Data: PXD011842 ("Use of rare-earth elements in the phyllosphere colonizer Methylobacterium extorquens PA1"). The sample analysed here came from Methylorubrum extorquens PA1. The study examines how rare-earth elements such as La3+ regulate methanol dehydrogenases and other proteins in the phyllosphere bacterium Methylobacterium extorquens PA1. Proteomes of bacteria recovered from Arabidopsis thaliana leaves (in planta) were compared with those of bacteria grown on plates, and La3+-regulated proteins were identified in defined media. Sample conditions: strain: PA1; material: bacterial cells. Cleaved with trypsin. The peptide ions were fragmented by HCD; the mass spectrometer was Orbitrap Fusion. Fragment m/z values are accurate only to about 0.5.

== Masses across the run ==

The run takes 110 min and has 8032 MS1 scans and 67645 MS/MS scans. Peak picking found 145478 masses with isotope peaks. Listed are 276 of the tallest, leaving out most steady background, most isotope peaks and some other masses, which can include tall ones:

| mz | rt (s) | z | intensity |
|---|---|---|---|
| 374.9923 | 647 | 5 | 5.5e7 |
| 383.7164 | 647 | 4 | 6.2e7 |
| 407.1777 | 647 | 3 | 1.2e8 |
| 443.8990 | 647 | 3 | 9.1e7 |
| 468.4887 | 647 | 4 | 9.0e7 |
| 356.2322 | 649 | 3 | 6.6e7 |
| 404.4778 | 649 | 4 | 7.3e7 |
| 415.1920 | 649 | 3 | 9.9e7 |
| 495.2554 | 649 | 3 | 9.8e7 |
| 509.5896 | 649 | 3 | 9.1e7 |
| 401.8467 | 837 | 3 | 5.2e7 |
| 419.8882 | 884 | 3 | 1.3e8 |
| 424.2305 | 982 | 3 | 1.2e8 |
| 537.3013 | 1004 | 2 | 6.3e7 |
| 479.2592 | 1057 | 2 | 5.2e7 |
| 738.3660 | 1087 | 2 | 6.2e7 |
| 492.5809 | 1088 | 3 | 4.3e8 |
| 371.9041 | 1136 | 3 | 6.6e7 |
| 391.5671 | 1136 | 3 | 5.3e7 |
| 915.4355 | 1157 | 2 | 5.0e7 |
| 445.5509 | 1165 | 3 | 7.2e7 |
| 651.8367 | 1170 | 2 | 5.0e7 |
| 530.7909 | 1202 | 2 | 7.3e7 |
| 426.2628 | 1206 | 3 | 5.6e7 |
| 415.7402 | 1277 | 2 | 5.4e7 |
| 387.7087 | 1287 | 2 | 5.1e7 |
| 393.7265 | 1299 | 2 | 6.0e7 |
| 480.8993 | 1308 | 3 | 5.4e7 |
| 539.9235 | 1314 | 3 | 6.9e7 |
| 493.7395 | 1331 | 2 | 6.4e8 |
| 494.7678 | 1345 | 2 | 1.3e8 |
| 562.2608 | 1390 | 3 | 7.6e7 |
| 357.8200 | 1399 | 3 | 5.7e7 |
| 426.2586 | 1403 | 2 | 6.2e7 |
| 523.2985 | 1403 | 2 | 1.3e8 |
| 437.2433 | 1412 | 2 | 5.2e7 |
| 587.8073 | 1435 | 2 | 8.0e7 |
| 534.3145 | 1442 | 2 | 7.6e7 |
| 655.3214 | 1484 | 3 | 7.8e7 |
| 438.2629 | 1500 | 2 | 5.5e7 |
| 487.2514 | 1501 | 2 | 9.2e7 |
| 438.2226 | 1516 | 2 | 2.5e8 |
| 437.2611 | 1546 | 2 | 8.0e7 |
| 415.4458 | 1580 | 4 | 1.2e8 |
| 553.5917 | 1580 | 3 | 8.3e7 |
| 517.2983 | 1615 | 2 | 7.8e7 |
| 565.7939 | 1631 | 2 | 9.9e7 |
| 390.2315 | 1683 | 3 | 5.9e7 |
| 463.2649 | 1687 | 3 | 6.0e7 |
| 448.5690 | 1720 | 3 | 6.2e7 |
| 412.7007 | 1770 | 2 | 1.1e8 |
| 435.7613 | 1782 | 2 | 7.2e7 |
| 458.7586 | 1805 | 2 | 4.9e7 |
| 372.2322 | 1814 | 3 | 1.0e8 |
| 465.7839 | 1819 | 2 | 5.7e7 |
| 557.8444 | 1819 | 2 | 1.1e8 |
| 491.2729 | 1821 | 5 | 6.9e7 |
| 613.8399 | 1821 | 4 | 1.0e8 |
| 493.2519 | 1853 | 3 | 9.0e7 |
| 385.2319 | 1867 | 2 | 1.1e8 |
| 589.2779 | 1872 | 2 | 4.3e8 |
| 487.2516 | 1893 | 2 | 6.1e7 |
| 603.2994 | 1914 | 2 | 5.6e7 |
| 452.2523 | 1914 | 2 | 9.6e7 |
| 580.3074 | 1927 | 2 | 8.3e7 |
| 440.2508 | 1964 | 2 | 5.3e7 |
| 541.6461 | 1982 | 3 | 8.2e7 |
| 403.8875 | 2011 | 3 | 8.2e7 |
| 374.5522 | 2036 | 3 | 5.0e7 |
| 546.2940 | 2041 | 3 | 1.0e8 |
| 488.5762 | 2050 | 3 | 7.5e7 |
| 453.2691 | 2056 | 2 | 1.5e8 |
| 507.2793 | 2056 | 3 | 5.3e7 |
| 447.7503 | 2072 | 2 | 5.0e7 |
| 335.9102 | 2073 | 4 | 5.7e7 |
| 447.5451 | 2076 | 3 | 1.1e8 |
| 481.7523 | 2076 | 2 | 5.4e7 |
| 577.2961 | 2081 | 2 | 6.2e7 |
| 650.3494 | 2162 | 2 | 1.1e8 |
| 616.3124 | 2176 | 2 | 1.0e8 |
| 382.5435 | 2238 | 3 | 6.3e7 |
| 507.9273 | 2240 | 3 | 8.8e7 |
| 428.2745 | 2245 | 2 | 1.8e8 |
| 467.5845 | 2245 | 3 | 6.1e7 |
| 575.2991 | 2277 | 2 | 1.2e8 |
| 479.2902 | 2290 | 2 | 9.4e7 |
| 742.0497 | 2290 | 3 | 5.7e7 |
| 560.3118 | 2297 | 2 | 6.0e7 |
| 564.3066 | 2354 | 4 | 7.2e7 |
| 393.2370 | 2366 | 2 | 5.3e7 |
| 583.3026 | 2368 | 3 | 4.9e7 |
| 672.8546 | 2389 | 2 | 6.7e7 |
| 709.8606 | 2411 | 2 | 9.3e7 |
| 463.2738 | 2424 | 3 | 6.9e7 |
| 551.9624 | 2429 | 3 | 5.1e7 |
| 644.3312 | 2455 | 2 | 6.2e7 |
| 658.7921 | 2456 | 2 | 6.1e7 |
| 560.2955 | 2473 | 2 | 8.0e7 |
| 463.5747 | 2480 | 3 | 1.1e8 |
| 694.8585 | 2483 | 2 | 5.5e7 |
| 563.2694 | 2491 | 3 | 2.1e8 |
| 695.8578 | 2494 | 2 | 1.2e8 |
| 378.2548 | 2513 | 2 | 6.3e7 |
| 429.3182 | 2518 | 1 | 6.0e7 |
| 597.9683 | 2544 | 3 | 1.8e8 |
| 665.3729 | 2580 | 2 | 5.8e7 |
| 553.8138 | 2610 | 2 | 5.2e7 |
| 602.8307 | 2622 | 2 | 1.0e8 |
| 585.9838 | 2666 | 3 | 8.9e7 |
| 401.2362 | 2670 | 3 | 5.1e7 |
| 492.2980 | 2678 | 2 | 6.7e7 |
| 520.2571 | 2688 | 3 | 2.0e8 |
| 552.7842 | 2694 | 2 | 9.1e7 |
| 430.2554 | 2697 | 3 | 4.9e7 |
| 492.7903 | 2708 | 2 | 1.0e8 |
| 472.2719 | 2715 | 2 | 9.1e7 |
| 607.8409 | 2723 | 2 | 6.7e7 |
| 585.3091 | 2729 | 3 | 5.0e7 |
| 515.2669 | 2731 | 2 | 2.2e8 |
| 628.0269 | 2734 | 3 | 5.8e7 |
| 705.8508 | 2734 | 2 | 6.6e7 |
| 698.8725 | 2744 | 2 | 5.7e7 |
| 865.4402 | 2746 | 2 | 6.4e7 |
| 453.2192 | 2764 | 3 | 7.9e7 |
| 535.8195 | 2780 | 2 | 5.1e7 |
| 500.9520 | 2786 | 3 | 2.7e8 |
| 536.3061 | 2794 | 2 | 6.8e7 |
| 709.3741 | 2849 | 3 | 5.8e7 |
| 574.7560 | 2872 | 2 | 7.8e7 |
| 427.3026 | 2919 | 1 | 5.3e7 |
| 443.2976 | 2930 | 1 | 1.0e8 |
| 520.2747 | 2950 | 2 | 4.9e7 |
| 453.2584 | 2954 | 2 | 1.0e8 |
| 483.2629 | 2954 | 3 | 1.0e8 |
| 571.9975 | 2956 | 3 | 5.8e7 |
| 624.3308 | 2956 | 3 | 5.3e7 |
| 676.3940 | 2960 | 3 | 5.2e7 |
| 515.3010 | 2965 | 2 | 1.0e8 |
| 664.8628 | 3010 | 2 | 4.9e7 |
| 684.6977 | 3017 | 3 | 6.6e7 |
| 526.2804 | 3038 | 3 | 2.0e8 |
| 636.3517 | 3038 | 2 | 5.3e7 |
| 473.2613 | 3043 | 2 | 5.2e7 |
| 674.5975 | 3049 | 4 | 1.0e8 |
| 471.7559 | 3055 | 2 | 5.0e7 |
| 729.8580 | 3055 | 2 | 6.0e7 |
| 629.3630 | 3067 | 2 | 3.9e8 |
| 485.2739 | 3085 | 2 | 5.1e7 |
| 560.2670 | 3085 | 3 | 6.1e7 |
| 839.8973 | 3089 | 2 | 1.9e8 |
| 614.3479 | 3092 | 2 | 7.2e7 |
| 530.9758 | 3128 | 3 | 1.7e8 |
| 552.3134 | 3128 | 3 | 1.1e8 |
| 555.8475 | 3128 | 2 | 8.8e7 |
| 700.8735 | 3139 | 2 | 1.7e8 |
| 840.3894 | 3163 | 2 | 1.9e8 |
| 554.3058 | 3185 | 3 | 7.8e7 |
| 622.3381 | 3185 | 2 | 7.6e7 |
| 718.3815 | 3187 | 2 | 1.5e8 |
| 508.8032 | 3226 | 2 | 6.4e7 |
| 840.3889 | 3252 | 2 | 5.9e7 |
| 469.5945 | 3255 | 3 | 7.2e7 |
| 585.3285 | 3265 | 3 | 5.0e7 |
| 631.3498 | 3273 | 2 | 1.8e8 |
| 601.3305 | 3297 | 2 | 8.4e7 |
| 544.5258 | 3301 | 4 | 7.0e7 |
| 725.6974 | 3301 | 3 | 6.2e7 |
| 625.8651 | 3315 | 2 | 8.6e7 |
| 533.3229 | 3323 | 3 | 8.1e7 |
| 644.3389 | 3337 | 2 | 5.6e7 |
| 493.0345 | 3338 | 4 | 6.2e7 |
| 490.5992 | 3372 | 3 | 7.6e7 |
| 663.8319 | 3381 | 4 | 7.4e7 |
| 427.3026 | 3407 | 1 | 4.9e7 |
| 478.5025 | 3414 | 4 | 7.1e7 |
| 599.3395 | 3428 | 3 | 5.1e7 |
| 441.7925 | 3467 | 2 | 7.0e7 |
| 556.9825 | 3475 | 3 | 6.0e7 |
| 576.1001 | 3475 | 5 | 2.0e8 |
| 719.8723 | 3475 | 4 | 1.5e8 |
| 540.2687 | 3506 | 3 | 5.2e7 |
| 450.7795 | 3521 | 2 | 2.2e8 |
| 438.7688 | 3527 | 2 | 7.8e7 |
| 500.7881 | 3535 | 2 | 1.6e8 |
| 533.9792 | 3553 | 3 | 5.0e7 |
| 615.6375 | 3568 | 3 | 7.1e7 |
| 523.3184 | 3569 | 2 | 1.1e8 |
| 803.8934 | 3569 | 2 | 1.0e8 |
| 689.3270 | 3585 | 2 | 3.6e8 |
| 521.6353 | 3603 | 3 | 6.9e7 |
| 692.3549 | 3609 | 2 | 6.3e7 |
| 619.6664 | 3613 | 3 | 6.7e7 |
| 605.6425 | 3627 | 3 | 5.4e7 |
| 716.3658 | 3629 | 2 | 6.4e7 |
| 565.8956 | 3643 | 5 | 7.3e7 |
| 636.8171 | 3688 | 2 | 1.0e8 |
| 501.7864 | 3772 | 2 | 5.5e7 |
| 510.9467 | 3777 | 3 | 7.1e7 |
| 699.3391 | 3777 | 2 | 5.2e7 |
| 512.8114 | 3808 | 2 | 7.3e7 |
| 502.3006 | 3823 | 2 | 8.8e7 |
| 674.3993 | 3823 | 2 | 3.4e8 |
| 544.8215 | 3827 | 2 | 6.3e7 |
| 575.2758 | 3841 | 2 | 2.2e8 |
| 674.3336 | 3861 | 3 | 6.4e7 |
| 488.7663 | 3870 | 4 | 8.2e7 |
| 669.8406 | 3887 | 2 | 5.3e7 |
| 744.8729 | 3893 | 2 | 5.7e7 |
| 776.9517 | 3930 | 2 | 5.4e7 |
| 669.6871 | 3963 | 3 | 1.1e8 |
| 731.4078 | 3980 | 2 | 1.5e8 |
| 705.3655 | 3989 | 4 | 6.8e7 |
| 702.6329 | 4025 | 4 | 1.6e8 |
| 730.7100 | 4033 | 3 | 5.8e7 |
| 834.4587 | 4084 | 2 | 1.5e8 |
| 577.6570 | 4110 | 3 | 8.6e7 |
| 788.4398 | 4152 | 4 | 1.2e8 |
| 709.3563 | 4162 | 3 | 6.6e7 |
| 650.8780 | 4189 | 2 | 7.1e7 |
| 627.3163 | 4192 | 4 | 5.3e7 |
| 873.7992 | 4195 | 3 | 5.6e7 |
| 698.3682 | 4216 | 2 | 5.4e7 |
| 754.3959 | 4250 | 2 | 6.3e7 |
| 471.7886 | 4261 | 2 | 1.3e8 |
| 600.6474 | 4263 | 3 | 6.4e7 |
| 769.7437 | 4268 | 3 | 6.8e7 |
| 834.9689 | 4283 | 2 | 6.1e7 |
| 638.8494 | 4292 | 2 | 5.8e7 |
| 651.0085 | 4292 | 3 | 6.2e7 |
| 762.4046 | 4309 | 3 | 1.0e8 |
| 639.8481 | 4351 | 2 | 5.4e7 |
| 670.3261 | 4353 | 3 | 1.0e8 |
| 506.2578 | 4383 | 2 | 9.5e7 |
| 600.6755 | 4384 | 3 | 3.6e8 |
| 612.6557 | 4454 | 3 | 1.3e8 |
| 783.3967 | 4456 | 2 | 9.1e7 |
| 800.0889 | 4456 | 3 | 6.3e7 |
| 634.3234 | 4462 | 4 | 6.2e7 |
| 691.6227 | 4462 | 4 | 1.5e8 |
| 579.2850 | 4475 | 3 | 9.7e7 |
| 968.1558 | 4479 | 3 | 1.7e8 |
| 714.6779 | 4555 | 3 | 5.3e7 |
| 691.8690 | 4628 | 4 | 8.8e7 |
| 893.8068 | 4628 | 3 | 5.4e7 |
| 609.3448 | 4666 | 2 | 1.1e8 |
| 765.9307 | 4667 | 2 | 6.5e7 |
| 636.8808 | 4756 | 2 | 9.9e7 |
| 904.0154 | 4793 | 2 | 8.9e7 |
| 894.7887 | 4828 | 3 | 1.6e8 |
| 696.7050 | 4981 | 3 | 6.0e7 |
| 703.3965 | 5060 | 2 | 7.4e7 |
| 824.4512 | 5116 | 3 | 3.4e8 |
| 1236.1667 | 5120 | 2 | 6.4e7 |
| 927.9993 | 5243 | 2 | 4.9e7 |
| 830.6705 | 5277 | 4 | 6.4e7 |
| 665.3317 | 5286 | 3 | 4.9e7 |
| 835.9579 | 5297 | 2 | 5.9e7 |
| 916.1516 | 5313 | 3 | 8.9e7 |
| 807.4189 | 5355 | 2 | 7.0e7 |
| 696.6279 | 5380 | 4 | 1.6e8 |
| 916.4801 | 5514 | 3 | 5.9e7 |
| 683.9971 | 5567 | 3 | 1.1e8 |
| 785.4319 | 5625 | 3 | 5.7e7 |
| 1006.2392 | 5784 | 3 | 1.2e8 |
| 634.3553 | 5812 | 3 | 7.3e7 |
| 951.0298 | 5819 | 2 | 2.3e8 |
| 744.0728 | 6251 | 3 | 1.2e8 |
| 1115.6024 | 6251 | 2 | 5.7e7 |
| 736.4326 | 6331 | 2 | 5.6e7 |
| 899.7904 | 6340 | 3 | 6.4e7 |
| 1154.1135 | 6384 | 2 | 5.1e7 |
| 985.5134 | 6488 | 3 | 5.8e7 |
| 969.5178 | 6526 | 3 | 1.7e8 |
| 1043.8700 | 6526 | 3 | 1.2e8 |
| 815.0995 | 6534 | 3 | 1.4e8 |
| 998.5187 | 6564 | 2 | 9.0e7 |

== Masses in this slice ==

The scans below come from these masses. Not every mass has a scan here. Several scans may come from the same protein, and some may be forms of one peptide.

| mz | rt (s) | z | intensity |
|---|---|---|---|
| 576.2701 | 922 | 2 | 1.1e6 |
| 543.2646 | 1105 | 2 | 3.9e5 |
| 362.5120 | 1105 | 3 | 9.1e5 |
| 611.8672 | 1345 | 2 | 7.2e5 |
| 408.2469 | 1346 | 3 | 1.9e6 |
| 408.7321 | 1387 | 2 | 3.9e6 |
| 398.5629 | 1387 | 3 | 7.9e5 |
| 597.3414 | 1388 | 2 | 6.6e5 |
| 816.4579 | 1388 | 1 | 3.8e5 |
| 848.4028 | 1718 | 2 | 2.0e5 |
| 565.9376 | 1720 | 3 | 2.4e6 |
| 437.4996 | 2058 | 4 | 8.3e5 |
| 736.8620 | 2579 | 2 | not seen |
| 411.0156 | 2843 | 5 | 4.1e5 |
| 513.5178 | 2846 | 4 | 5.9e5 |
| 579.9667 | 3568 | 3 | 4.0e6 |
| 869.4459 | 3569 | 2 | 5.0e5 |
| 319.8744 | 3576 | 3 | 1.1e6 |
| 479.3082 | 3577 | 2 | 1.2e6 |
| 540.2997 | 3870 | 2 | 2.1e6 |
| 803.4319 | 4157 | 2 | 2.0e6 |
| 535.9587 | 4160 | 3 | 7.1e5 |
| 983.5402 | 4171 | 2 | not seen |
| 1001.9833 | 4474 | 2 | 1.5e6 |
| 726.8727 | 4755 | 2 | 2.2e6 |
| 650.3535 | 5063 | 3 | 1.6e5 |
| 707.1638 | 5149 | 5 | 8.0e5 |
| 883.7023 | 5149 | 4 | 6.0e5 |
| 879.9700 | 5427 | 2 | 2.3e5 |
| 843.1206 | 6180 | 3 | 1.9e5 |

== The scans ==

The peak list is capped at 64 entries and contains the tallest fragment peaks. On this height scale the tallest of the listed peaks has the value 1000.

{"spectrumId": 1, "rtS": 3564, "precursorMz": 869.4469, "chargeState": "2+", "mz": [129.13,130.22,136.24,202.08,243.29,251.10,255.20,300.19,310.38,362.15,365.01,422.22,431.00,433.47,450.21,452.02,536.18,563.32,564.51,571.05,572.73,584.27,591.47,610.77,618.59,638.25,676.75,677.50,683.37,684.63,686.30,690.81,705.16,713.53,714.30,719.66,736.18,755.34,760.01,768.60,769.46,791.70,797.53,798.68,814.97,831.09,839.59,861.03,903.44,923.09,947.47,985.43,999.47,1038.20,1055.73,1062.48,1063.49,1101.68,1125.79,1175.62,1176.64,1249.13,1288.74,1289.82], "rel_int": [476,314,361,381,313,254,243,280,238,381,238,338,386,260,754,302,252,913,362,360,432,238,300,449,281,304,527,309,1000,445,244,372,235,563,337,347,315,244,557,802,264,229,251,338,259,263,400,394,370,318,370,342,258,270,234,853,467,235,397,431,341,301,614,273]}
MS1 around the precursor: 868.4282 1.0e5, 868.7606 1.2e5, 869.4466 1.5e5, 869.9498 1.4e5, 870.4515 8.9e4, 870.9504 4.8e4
Plausible peptides:
  IAQHLIDTYPEFYK (confidence 99%)
Peaks accounted for:
129.13  y1-18
136.24  immonium Y
310.38  y2
450.21  b4
563.32  b5
564.51  b5 M+1
683.37  y5
713.53  y11^2+
947.47  y7
1062.48  y8
1063.49  y8 M+1
1175.62  y9
1176.64  y9 M+1
1288.74  y10
1289.82  y10 M+1

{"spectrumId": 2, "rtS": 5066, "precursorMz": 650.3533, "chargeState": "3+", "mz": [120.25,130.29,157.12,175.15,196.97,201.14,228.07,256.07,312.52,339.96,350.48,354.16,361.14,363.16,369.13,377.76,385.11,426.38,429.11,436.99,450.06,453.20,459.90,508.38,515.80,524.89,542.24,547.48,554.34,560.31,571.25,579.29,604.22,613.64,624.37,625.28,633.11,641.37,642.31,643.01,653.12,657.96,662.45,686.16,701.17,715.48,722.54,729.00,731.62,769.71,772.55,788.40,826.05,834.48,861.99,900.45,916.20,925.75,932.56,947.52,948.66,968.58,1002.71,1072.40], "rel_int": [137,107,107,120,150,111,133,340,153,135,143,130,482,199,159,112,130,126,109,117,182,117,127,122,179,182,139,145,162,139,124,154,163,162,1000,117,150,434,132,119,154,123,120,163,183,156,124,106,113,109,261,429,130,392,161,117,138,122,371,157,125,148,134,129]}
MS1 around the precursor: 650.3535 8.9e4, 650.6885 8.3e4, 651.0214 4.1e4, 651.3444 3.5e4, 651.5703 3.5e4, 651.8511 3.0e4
Plausible peptides:
  (-17.03)-QQNRNPLLTLDIGADGLK (confidence 99%)
Peaks accounted for:
256.07  b4^2+
354.16  b3
361.14  b6^2+
524.89  b9^2+
560.31  y6
613.64  y17^3+
624.37  b5
625.28  b5 M+1
788.40  y8
834.48  b7
947.52  b8
1002.71  y10

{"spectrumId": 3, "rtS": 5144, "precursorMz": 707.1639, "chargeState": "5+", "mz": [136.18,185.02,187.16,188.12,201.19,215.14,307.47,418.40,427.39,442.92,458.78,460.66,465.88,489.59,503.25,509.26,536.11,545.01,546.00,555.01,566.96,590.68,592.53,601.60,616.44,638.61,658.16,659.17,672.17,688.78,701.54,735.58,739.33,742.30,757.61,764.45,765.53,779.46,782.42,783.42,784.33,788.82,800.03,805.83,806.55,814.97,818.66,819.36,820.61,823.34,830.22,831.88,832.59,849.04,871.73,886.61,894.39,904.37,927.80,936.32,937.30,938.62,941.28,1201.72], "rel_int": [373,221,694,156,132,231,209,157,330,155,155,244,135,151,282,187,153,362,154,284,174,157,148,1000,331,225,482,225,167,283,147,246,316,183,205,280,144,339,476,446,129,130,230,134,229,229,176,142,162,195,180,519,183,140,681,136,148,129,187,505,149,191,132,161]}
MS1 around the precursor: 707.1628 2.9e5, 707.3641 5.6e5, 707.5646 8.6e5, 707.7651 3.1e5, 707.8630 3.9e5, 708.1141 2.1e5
Plausible peptides:
  TISDLDEHRLVSFGGNEPSYLLATHYLASIGR (confidence 99%)
Peaks accounted for:
136.18  immonium Y
187.16  a2
215.14  b2
458.78  y8^2+
503.25  y5
509.26  y9^2+
545.01  y10^2+
601.60  y11^2+
616.44  y6
658.16  y12^2+
739.33  y13^2+
757.61  b13^2+
779.46  y7
871.73  b16^2+
936.32  b17^2+
1201.72  y11

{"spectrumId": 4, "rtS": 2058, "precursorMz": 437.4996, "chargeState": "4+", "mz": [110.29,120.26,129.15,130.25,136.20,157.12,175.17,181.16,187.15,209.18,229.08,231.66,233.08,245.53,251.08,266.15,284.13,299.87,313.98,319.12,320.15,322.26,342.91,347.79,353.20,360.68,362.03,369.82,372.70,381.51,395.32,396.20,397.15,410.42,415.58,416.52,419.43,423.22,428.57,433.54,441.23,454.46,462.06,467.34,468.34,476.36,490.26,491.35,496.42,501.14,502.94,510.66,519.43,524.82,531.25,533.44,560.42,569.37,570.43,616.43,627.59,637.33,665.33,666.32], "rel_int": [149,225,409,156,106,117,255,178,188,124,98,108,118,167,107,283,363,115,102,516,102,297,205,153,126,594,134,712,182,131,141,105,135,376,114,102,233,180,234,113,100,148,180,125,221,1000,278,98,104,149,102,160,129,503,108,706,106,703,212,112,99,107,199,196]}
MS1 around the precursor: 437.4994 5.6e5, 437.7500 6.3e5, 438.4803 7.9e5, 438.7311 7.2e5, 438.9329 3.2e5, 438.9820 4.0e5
Plausible peptides:
  RPVHFTVNNITALHK (confidence 99%)
Peaks accounted for:
120.26  immonium F
129.15  a1 or y1-18
284.13  y2
319.12  b5^2+
353.20  b3
369.82  b6^2+
397.15  y3
410.42  b7-18^2+
419.43  b7^2+
468.34  y4
476.36  b8^2+
490.26  b4
491.35  b4 M+1
533.44  b9^2+
569.37  y5
570.43  y5 M+1
637.33  b5

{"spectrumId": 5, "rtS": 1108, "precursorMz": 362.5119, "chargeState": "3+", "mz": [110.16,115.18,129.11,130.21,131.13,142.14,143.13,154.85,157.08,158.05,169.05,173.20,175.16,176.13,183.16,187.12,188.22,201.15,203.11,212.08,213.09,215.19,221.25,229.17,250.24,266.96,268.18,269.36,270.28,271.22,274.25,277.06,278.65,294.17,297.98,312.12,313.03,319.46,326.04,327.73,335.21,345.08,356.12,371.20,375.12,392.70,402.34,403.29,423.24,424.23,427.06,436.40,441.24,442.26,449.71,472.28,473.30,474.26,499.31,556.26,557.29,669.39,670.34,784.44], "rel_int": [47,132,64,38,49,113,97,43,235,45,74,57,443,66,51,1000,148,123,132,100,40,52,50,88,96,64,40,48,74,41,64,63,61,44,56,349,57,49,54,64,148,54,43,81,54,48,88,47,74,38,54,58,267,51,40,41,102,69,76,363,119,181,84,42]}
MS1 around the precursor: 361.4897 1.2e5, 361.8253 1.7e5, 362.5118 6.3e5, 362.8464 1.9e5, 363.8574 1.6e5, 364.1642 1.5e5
Plausible peptides:
  TISDLDEHR (confidence 99%)
Peaks accounted for:
110.16  immonium H
157.08  y1-18 or y2^2+
175.16  y1
187.12  a2
215.19  b2
274.25  a3
278.65  y4^2+
294.17  y2-18
312.12  y2
335.21  y5^2+
392.70  y6^2+
423.24  y3-18
436.40  y7^2+
441.24  y3
442.26  y3 M+1
556.26  y4
557.29  y4 M+1
669.39  y5
670.34  y5 M+1
784.44  y6

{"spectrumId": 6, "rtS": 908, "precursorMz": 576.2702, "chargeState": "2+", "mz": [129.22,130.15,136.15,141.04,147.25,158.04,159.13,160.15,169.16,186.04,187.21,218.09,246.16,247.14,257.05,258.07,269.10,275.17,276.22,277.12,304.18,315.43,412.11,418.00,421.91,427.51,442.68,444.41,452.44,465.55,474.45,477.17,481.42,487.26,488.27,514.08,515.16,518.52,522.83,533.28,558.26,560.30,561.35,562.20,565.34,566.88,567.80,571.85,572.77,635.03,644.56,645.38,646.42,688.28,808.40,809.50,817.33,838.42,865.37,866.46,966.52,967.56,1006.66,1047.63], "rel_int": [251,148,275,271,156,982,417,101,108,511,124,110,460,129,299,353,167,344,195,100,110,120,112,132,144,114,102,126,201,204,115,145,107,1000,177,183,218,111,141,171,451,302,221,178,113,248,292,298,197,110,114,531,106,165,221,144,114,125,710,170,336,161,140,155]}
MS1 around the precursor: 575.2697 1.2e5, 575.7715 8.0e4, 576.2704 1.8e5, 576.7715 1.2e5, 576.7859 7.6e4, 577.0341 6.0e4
Plausible peptides:
  NATGYSAPDQK (confidence 99%)
Peaks accounted for:
136.15  immonium Y
147.25  y1
158.04  a2
186.04  b2
269.10  b3-18
275.17  y2
487.26  y4
488.27  y4 M+1
558.26  y5
645.38  y6
646.42  y6 M+1
808.40  y7
809.50  y7 M+1
865.37  y8
866.46  y8 M+1
966.52  y9
967.56  y9 M+1

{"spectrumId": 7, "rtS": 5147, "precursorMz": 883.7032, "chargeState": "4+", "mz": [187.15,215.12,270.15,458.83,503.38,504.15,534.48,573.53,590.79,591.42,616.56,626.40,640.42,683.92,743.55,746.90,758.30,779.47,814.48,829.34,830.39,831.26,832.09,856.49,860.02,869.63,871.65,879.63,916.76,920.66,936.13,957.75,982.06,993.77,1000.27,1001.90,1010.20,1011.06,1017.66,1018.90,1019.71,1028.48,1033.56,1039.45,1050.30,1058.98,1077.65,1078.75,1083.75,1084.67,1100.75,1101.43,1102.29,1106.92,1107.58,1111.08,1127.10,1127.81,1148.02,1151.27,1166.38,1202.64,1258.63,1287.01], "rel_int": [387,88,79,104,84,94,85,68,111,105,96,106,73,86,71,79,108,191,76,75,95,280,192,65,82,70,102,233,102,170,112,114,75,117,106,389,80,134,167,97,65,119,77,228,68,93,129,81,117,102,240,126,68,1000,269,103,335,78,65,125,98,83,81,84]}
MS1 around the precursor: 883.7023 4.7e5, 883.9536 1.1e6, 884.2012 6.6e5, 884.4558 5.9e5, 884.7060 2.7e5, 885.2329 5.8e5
Same neutral mass as scan 3, in a different charge state and at about the same time. Recurring here: scan 3's b2, b16^2+, b17^2+, y5, y6, y7 and y8^2+.
Plausible peptides:
  TISDLDEHRLVSFGGNEPSYLLATHYLASIGR (confidence 99%)
Peaks accounted for:
187.15  a2
215.12  b2
458.83  y8^2+
503.38  y5
534.48  b9^2+
590.79  b10^2+
616.56  y6
640.42  b11^2+
683.92  b12^2+
779.47  y7
814.48  b15^2+
871.65  b16^2+
936.13  b17^2+
1001.90  y27^3+
1010.20  y19^2+
1017.66  y9
1028.48  b19^2+ or b28-18^3+
1039.45  y28^3+ or a9
1077.65  y29^3+
1083.75  y20^2+
1106.92  y30^3+
1127.10  y21^2+
1166.38  b21^2+

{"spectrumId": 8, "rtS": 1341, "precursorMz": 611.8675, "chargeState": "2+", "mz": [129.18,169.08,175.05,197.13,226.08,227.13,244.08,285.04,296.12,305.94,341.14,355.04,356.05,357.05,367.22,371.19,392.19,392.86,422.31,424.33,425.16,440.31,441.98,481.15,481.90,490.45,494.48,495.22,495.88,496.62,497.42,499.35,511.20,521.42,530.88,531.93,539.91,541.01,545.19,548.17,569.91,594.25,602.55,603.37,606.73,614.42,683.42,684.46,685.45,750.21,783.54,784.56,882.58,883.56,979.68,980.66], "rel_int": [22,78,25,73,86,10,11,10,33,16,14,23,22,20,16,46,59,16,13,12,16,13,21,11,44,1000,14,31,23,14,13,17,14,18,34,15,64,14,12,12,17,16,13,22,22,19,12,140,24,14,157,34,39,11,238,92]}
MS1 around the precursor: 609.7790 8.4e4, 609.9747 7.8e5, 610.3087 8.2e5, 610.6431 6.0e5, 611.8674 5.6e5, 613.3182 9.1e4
Plausible peptides:
  GSVPVVANKPVR (confidence 99%)
Peaks accounted for:
175.05  y1
226.08  b3-18
371.19  y3
392.19  y7^2+
441.98  y8^2+
490.45  y9^2+
539.91  y10^2+
684.46  y6
685.45  y6 M+1
783.54  y7
784.56  y7 M+1
882.58  y8
883.56  y8 M+1
979.68  y9
980.66  y9 M+1

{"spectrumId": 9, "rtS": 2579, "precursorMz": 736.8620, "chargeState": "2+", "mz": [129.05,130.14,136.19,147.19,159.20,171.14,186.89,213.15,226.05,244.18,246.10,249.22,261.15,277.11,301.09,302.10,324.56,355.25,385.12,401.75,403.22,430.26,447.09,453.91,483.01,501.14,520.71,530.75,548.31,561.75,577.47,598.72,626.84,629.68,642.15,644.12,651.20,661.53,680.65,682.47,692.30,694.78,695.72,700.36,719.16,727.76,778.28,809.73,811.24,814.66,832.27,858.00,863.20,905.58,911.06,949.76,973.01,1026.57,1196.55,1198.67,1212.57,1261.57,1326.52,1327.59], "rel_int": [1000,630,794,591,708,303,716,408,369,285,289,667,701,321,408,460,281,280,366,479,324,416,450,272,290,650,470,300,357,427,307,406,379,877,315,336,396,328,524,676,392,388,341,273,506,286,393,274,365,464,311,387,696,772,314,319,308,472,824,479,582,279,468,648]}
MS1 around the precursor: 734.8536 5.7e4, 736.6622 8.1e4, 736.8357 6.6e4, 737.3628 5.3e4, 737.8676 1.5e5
Plausible peptides:
  IYSEREFTWNK (confidence 99%)
Peaks accounted for:
129.05  y1-18
136.19  immonium Y
147.19  y1
159.20  immonium W
244.18  y2-17
249.22  a2
261.15  y2
277.11  b2
447.09  y3
548.31  y4
727.76  prec-18^2+
778.28  b6
1026.57  b8
1196.55  y9
1212.57  b9
1326.52  b10

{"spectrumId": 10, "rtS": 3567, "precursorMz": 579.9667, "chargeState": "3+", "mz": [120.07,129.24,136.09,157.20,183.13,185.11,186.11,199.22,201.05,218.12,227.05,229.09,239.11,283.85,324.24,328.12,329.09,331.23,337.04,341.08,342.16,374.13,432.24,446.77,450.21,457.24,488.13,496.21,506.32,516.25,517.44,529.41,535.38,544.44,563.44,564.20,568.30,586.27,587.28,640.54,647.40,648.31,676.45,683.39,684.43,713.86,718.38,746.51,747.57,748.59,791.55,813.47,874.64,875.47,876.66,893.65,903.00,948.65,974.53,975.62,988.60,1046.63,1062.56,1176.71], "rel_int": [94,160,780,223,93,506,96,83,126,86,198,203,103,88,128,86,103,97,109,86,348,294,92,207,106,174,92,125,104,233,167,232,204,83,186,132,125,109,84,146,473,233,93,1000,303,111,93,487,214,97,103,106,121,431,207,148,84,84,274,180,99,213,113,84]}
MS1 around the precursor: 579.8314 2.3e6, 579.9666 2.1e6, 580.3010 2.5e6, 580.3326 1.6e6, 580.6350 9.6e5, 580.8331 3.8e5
The same neutral mass as scan 1, at another charge and at about the same time. Recurring here: scan 1's b4, b5, y5 and y8.
Plausible peptides:
  IAQHLIDTYPEFYK (confidence 99%)
Peaks accounted for:
120.07  immonium F
136.09  immonium Y
157.20  a2 or b3^2+
185.11  b2
342.16  y5^2+
432.24  b4-18
446.77  b8^2+
450.21  b4
457.24  y3
535.38  a5
563.44  b5
586.27  y4
676.45  b6
683.39  y5
684.43  y5 M+1
791.55  b7
1062.56  y8

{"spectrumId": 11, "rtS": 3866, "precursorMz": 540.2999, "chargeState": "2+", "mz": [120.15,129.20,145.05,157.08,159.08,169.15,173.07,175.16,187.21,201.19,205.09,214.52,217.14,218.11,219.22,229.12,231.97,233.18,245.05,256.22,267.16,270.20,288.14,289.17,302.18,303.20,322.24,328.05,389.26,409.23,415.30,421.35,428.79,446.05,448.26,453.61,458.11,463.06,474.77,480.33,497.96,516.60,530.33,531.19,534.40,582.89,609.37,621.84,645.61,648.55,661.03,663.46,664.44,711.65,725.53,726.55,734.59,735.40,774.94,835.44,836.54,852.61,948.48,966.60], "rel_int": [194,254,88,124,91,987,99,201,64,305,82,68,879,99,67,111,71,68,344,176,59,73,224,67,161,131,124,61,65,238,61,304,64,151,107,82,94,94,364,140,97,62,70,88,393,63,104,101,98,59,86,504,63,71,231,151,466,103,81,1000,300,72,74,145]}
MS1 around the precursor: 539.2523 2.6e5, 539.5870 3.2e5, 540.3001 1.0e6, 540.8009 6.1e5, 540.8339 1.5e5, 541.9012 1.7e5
Plausible peptides:
  LMTAEIVFR (confidence 99%)
Peaks accounted for:
120.15  immonium F
157.08  y1-18
175.16  y1
217.14  a2
245.05  b2
322.24  y2
389.26  a4
421.35  y3
534.40  y4
663.46  y5
664.44  y5 M+1
734.59  y6
735.40  y6 M+1
835.44  y7
836.54  y7 M+1
948.48  y8-18
966.60  y8

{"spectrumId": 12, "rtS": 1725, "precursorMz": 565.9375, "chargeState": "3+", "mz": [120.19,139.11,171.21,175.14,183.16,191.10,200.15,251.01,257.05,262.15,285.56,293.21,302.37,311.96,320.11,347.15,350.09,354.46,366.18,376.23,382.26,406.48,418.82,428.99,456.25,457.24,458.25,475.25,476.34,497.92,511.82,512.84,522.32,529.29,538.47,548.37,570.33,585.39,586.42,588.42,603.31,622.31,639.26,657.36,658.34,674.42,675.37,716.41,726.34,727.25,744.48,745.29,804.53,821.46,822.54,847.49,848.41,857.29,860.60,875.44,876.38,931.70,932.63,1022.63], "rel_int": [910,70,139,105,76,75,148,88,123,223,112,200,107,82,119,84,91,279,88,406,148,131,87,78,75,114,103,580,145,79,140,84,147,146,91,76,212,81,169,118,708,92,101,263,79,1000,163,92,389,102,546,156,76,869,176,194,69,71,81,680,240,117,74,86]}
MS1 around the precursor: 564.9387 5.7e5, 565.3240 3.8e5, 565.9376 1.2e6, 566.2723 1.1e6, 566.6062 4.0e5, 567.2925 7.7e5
Plausible peptides:
  RGGAGGGGSSMFAQVNSR (confidence 99%)
Peaks accounted for:
120.19  immonium F
175.14  y1
200.15  b5^2+
262.15  y2
302.37  y5^2+
376.23  y3
382.26  b5-17
456.25  b6
457.24  y4-18
475.25  y4
476.34  y4 M+1
538.47  b13-18^2+
570.33  b8
585.39  y5-18
603.31  y5
657.36  b9
658.34  b9 M+1
674.42  y6
675.37  y6 M+1
726.34  b10-18
727.25  b10-18 M+1
744.48  b10
745.29  b10 M+1
804.53  y7-17
821.46  y7
822.54  y7 M+1
875.44  b11
876.38  b11 M+1

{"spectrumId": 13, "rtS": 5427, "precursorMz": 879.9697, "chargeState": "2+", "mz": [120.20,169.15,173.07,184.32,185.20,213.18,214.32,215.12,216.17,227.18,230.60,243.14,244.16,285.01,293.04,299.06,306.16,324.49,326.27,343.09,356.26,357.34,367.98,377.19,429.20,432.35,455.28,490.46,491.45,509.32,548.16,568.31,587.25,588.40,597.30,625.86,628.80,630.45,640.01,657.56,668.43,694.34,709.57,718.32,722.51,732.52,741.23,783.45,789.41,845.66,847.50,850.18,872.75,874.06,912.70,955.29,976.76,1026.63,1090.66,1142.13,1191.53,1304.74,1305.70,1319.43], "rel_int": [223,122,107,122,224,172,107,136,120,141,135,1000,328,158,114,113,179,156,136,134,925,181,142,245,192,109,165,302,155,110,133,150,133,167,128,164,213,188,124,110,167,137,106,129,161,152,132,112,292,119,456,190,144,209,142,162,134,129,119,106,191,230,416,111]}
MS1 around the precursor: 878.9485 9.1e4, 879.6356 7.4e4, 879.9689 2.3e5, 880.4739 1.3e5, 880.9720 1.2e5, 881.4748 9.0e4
Plausible peptides:
  IELVLTNEELDLAMR (confidence 99%)
Peaks accounted for:
215.12  a2
243.14  b2
306.16  y2
356.26  b3
357.34  b3 M+1
377.19  y3
455.28  b4
490.46  y4
568.31  b5
587.25  y5-18 or y10-18^2+
718.32  y6
783.45  b7
847.50  y7
1090.66  y9
1191.53  y10
1304.74  y11

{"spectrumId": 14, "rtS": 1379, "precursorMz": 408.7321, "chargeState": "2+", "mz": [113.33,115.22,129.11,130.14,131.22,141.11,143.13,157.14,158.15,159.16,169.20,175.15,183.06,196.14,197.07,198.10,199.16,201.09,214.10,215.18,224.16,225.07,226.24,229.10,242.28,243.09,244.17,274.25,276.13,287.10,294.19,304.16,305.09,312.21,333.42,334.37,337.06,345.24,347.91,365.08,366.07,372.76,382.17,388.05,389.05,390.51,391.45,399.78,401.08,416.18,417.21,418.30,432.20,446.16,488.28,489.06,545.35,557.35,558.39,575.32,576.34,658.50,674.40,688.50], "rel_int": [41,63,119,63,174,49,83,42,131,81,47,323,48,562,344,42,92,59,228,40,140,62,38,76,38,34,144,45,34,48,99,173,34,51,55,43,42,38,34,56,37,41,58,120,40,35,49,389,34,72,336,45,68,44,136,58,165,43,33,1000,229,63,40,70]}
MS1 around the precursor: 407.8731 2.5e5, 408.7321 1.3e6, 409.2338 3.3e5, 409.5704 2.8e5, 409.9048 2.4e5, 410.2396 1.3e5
Plausible peptides:
  QISALER (confidence 98%)
Peaks accounted for:
157.14  y1-18
158.15  y1-17
175.15  y1
214.10  a2
224.16  b2-18
242.28  b2
287.10  y2-17
304.16  y2
312.21  b3-17
382.17  b4-18
399.78  prec-18^2+
417.21  y3
418.30  y3 M+1
488.28  y4
557.35  y5-18
575.32  y5
576.34  y5 M+1

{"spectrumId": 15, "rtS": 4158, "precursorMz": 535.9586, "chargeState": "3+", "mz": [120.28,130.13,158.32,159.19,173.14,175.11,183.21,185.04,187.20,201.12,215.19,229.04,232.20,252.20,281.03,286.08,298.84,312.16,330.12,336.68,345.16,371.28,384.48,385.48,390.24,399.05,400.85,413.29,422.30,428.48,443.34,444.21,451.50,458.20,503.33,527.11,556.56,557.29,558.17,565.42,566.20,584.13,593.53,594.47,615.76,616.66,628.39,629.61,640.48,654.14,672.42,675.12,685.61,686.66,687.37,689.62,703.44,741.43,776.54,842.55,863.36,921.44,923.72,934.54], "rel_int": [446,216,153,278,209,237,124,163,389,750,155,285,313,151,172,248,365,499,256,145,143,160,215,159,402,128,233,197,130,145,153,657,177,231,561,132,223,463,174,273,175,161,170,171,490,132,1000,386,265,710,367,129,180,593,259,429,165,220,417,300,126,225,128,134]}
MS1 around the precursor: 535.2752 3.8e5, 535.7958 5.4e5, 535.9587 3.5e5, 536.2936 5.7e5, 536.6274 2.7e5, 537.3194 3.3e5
Plausible peptides:
  VTTTVGLGTSWLSQR (confidence 99%)
Peaks accounted for:
159.19  immonium W
173.14  a2
175.11  y1
201.12  b2
336.68  b7^2+
390.24  y3
503.33  y4
672.42  b7
703.44  y13^2+
776.54  y6
934.54  y8

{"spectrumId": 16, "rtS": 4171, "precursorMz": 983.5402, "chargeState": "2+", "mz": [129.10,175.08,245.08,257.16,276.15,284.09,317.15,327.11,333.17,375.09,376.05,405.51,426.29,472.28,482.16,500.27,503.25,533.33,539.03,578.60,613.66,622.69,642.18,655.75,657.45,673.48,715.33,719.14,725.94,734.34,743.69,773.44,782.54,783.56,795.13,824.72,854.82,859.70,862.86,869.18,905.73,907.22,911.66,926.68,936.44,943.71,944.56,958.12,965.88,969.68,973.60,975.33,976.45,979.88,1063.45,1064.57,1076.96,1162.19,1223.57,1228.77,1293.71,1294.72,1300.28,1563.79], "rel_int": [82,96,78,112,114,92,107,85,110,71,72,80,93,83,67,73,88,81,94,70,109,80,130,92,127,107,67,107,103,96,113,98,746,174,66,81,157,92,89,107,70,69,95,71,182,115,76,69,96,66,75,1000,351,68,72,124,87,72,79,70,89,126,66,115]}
Plausible peptides:
  QQNRNPLLTLDIGADGLK (confidence 90%)
Peaks accounted for:
129.10  y1-18
257.16  b2
317.15  y3
503.25  y5
533.33  b9^2+
673.48  y7
936.44  a8
1228.77  y12
1293.71  b11

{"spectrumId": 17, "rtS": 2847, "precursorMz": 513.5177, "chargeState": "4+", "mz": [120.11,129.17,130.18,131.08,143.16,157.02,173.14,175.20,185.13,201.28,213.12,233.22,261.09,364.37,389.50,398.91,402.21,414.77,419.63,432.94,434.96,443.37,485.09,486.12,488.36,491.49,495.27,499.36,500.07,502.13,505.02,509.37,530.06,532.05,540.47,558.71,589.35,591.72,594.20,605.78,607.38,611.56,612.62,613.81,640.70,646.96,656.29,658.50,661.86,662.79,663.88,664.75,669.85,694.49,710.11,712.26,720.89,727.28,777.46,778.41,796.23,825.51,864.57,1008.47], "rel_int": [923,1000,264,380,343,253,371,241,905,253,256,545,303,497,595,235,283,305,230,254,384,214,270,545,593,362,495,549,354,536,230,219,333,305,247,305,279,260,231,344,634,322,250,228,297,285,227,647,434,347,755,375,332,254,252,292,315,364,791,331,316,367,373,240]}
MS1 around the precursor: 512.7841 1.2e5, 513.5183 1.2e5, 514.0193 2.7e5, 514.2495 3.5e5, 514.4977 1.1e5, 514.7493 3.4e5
Plausible peptides:
  LFTVHYHAFASPDYVKR (confidence 99%)
Peaks accounted for:
120.11  immonium F
157.02  y1-18
175.20  y1
233.22  a2
261.09  b2
402.21  y3
432.94  y7^2+
443.37  b4-18
509.37  prec-18^4+
558.71  b9^2+
594.20  b10^2+
646.96  y16^3+
727.28  y12^2+
777.46  y6
778.41  y6 M+1
796.23  y13^2+
825.51  b14^2+
864.57  y7

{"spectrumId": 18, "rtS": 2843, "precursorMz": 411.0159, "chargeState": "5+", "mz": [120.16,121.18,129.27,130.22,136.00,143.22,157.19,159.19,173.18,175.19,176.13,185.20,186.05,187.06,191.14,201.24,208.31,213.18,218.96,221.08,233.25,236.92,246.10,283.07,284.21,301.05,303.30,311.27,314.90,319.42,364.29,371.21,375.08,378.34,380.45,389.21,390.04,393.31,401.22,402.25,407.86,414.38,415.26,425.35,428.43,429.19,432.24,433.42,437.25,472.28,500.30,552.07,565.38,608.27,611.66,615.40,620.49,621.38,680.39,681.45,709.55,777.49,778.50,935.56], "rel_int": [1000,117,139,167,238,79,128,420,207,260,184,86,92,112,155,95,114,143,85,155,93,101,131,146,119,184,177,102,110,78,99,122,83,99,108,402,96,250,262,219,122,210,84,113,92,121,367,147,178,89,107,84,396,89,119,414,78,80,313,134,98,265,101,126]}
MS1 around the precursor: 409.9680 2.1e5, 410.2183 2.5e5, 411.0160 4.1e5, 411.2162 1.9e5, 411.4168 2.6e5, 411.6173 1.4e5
Plausible peptides:
  LFTVHYHAFASPDYVKR (confidence 99%)
Peaks accounted for:
120.16  immonium F
136.00  immonium Y
143.22  y2-18^2+
157.19  y1-18
175.19  y1
233.25  a2
303.30  y2
389.21  y6^2+
565.38  y4
680.39  y5
681.45  y5 M+1
777.49  y6
778.50  y6 M+1
935.56  y8

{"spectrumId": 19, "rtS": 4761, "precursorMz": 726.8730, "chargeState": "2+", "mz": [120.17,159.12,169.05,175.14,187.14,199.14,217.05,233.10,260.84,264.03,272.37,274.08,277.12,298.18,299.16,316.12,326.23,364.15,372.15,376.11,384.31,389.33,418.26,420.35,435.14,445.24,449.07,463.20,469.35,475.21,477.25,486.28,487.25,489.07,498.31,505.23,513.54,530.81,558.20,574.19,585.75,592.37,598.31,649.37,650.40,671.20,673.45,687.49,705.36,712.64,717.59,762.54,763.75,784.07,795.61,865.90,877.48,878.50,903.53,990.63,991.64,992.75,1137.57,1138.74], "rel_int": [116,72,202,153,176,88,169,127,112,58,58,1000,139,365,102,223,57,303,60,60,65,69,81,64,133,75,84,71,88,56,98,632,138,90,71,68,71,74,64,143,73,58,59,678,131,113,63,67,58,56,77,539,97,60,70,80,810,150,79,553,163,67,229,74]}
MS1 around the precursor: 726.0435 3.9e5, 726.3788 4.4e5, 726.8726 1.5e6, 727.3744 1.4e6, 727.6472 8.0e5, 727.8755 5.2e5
Plausible peptides:
  VSEFLDLYPDVR (confidence 99%)
Peaks accounted for:
120.17  immonium F
159.12  a2
169.05  b2-18
175.14  y1
187.14  b2
274.08  y2
298.18  b3-18
316.12  b3
372.15  y3-17
389.33  y3
445.24  b4-18
463.20  b4
469.35  y4-17
486.28  y4
487.25  y4 M+1
558.20  b5-18
649.37  y5
650.40  y5 M+1
673.45  b6-18
762.54  y6
877.48  y7
878.50  y7 M+1
990.63  y8
991.64  y8 M+1
1137.57  y9
1138.74  y9 M+1

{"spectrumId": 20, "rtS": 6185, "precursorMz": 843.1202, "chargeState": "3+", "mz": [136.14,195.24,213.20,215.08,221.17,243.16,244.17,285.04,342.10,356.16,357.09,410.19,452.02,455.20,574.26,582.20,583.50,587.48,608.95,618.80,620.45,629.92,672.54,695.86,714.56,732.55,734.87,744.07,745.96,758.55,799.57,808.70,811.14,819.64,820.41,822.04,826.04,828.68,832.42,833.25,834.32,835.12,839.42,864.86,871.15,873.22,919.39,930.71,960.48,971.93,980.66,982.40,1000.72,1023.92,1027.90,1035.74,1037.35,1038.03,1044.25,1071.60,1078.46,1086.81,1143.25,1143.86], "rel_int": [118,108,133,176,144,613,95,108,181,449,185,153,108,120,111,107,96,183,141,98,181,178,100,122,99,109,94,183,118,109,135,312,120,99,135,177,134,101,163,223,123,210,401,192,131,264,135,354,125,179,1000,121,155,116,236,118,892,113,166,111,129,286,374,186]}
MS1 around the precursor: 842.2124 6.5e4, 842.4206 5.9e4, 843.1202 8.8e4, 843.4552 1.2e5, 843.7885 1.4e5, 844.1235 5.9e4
Plausible peptides:
  IELVLTNEELDLAMREADIAIR (confidence 90%)
Peaks accounted for:
215.08  a2
243.16  b2
356.16  b3
587.48  y5
629.92  y11^2+
744.07  y13^2+
808.70  y14^2+
871.15  b15^2+
873.22  y15^2+
980.66  y17^2+
1037.35  y18^2+
1086.81  y19^2+
1143.25  y20^2+

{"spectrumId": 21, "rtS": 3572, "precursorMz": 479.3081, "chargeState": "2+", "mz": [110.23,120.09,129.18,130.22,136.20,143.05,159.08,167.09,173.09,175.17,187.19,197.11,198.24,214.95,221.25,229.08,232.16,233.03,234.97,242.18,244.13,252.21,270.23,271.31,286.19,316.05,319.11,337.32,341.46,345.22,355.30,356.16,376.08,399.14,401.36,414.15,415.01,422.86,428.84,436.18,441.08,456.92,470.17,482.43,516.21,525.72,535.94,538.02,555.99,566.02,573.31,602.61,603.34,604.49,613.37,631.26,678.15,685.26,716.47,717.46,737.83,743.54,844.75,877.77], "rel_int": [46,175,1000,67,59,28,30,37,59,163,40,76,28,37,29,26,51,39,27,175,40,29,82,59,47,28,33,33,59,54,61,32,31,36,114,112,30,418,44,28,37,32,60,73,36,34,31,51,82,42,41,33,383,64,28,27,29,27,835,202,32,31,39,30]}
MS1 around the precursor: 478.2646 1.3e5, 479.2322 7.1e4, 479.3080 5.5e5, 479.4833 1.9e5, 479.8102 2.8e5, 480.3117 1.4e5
Plausible peptides:
  IKLSDLLR (confidence 99%)
Peaks accounted for:
175.17  y1
242.18  b2
270.23  y2-18
337.32  b3-18
355.30  b3
401.36  y3
422.86  y7^2+
603.34  y5
604.49  y5 M+1
716.47  y6
717.46  y6 M+1

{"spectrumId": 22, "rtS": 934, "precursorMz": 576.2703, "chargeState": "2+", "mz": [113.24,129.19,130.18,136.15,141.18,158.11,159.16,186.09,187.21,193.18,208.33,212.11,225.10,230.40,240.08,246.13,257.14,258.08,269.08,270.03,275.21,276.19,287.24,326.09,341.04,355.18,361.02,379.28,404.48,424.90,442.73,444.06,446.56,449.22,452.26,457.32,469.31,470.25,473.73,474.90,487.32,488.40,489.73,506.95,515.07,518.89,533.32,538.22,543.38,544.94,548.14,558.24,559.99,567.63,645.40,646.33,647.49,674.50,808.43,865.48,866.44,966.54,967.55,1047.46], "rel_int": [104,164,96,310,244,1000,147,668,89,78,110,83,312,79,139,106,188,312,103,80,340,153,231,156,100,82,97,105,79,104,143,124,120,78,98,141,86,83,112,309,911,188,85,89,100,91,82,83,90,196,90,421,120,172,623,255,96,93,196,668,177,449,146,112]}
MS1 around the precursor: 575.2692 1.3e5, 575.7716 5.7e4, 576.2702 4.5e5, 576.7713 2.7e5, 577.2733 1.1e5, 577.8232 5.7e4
Same precursor as scan 6 and at about the same time. Shared peaks include scan 6's b2, y2, y4, y5, y6, y7, y8 and y9.
Plausible peptides:
  NATGYSAPDQK (confidence 99%)
Peaks accounted for:
129.19  y1-18
136.15  immonium Y
158.11  a2
186.09  b2
257.14  y2-18
269.08  b3-18
275.21  y2
287.24  b3
469.31  y4-18
474.90  y9-18^2+
487.32  y4
488.40  y4 M+1
558.24  y5
645.40  y6
646.33  y6 M+1
808.43  y7
865.48  y8
866.44  y8 M+1
966.54  y9
967.55  y9 M+1

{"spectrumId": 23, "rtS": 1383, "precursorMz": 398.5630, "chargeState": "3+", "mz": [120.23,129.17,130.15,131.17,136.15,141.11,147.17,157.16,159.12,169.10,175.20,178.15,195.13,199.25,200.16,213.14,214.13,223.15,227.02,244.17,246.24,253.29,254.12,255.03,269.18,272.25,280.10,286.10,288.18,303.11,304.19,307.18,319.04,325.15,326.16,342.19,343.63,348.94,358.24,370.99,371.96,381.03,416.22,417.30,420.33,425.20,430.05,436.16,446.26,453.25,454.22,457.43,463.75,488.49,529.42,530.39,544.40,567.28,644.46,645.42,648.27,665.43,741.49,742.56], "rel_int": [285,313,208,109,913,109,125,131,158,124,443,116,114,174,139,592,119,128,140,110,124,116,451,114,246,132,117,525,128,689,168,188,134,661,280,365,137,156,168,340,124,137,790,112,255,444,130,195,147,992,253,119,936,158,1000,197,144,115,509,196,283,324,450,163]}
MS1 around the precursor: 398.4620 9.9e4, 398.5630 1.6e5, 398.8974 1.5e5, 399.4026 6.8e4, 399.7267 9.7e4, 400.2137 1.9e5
Plausible peptides:
  RPAQPDLIQR (confidence 99%)
Peaks accounted for:
129.17  a1
157.16  y1-18
175.20  y1
254.12  b2
303.11  y2
307.18  b3-18
325.15  b3
416.22  y3
417.30  y3 M+1
446.26  b8^2+
453.25  b4
454.22  b4 M+1
529.42  y4
530.39  y4 M+1
644.46  y5
645.42  y5 M+1
665.43  b6
741.49  y6
742.56  y6 M+1

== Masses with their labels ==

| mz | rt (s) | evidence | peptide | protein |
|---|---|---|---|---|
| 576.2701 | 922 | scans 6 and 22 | NATGYSAPDQK | serine-type D-Ala-D-Ala carboxypeptidase (A0AAX3WBS2) |
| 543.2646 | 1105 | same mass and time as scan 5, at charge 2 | TISDLDEHR | LysR family transcriptional regulator (A0A1S1NXM7) |
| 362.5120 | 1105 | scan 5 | TISDLDEHR | LysR family transcriptional regulator (A0A1S1NXM7) |
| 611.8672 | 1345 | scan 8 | GSVPVVANKPVR | serine-type D-Ala-D-Ala carboxypeptidase (A0AAX3WBS2) |
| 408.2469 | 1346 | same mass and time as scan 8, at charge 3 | GSVPVVANKPVR | serine-type D-Ala-D-Ala carboxypeptidase (A0AAX3WBS2) |
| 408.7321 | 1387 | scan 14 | QISALER | LysR family transcriptional regulator (A0A1S1NXM7) |
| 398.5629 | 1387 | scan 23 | RPAQPDLIQR | LysR family transcriptional regulator (A0A1S1NXM7) |
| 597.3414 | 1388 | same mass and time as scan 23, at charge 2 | RPAQPDLIQR | LysR family transcriptional regulator (A0A1S1NXM7) |
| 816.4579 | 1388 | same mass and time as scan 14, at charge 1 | QISALER | LysR family transcriptional regulator (A0A1S1NXM7) |
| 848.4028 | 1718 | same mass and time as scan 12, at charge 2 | RGGAGGGGSSMFAQVNSR | serine-type D-Ala-D-Ala carboxypeptidase (A0AAX3WBS2) |
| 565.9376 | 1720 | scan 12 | RGGAGGGGSSMFAQVNSR | serine-type D-Ala-D-Ala carboxypeptidase (A0AAX3WBS2) |
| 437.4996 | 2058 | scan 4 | RPVHFTVNNITALHK | LysR family transcriptional regulator (A0A1S1NXM7) |
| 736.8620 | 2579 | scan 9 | IYSEREFTWNK | serine-type D-Ala-D-Ala carboxypeptidase (A0AAX3WBS2) |
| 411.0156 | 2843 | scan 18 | LFTVHYHAFASPDYVKR | LysR family transcriptional regulator (A0A1S1NXM7) |
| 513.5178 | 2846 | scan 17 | LFTVHYHAFASPDYVKR | LysR family transcriptional regulator (A0A1S1NXM7) |
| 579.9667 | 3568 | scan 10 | IAQHLIDTYPEFYK | serine-type D-Ala-D-Ala carboxypeptidase (A0AAX3WBS2) |
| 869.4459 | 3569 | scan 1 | IAQHLIDTYPEFYK | serine-type D-Ala-D-Ala carboxypeptidase (A0AAX3WBS2) |
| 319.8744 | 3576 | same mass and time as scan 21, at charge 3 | IKLSDLLR | serine-type D-Ala-D-Ala carboxypeptidase (A0AAX3WBS2) |
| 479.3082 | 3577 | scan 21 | IKLSDLLR | serine-type D-Ala-D-Ala carboxypeptidase (A0AAX3WBS2) |
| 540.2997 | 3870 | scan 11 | LMTAEIVFR | serine-type D-Ala-D-Ala carboxypeptidase (A0AAX3WBS2) |
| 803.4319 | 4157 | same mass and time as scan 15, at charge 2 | VTTTVGLGTSWLSQR | LysR family transcriptional regulator (A0A1S1NXM7) |
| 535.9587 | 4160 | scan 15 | VTTTVGLGTSWLSQR | LysR family transcriptional regulator (A0A1S1NXM7) |
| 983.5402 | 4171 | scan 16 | QQNRNPLLTLDIGADGLK | serine-type D-Ala-D-Ala carboxypeptidase (A0AAX3WBS2) |
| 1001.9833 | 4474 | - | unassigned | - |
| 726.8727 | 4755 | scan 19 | VSEFLDLYPDVR | LysR family transcriptional regulator (A0A1S1NXM7) |
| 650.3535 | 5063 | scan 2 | (-17.03)-QQNRNPLLTLDIGADGLK | serine-type D-Ala-D-Ala carboxypeptidase (A0AAX3WBS2) |
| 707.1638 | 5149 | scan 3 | TISDLDEHRLVSFGGNEPSYLLATHYLASIGR | LysR family transcriptional regulator (A0A1S1NXM7) |
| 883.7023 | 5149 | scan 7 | TISDLDEHRLVSFGGNEPSYLLATHYLASIGR | LysR family transcriptional regulator (A0A1S1NXM7) |
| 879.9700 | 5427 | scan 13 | IELVLTNEELDLAMR | LysR family transcriptional regulator (A0A1S1NXM7) |
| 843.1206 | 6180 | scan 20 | IELVLTNEELDLAMREADIAIR | LysR family transcriptional regulator (A0A1S1NXM7) |

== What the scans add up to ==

- Scans 1, 2, 6, 8, 9, 10, 11, 12, 16, 21 and 22: 8 peptides of serine-type D-Ala-D-Ala carboxypeptidase (KEC54_16275, A0AAX3WBS2, Methylorubrum extorquens). These scans cover residues 70-78, 100-125, 170-180, 189-213, 216-233 and 306-317 of its 418 residues.
- Scans 3, 4, 5, 7, 13, 14, 15, 17, 18, 19, 20 and 23: 10 peptides of LysR family transcriptional regulator (BK022_18770, A0A1S1NXM7, Methylorubrum extorquens). These scans cover residues 35-41, 95-143, 146-155, 157-173, 179-210 and 216-230 of its 296 residues.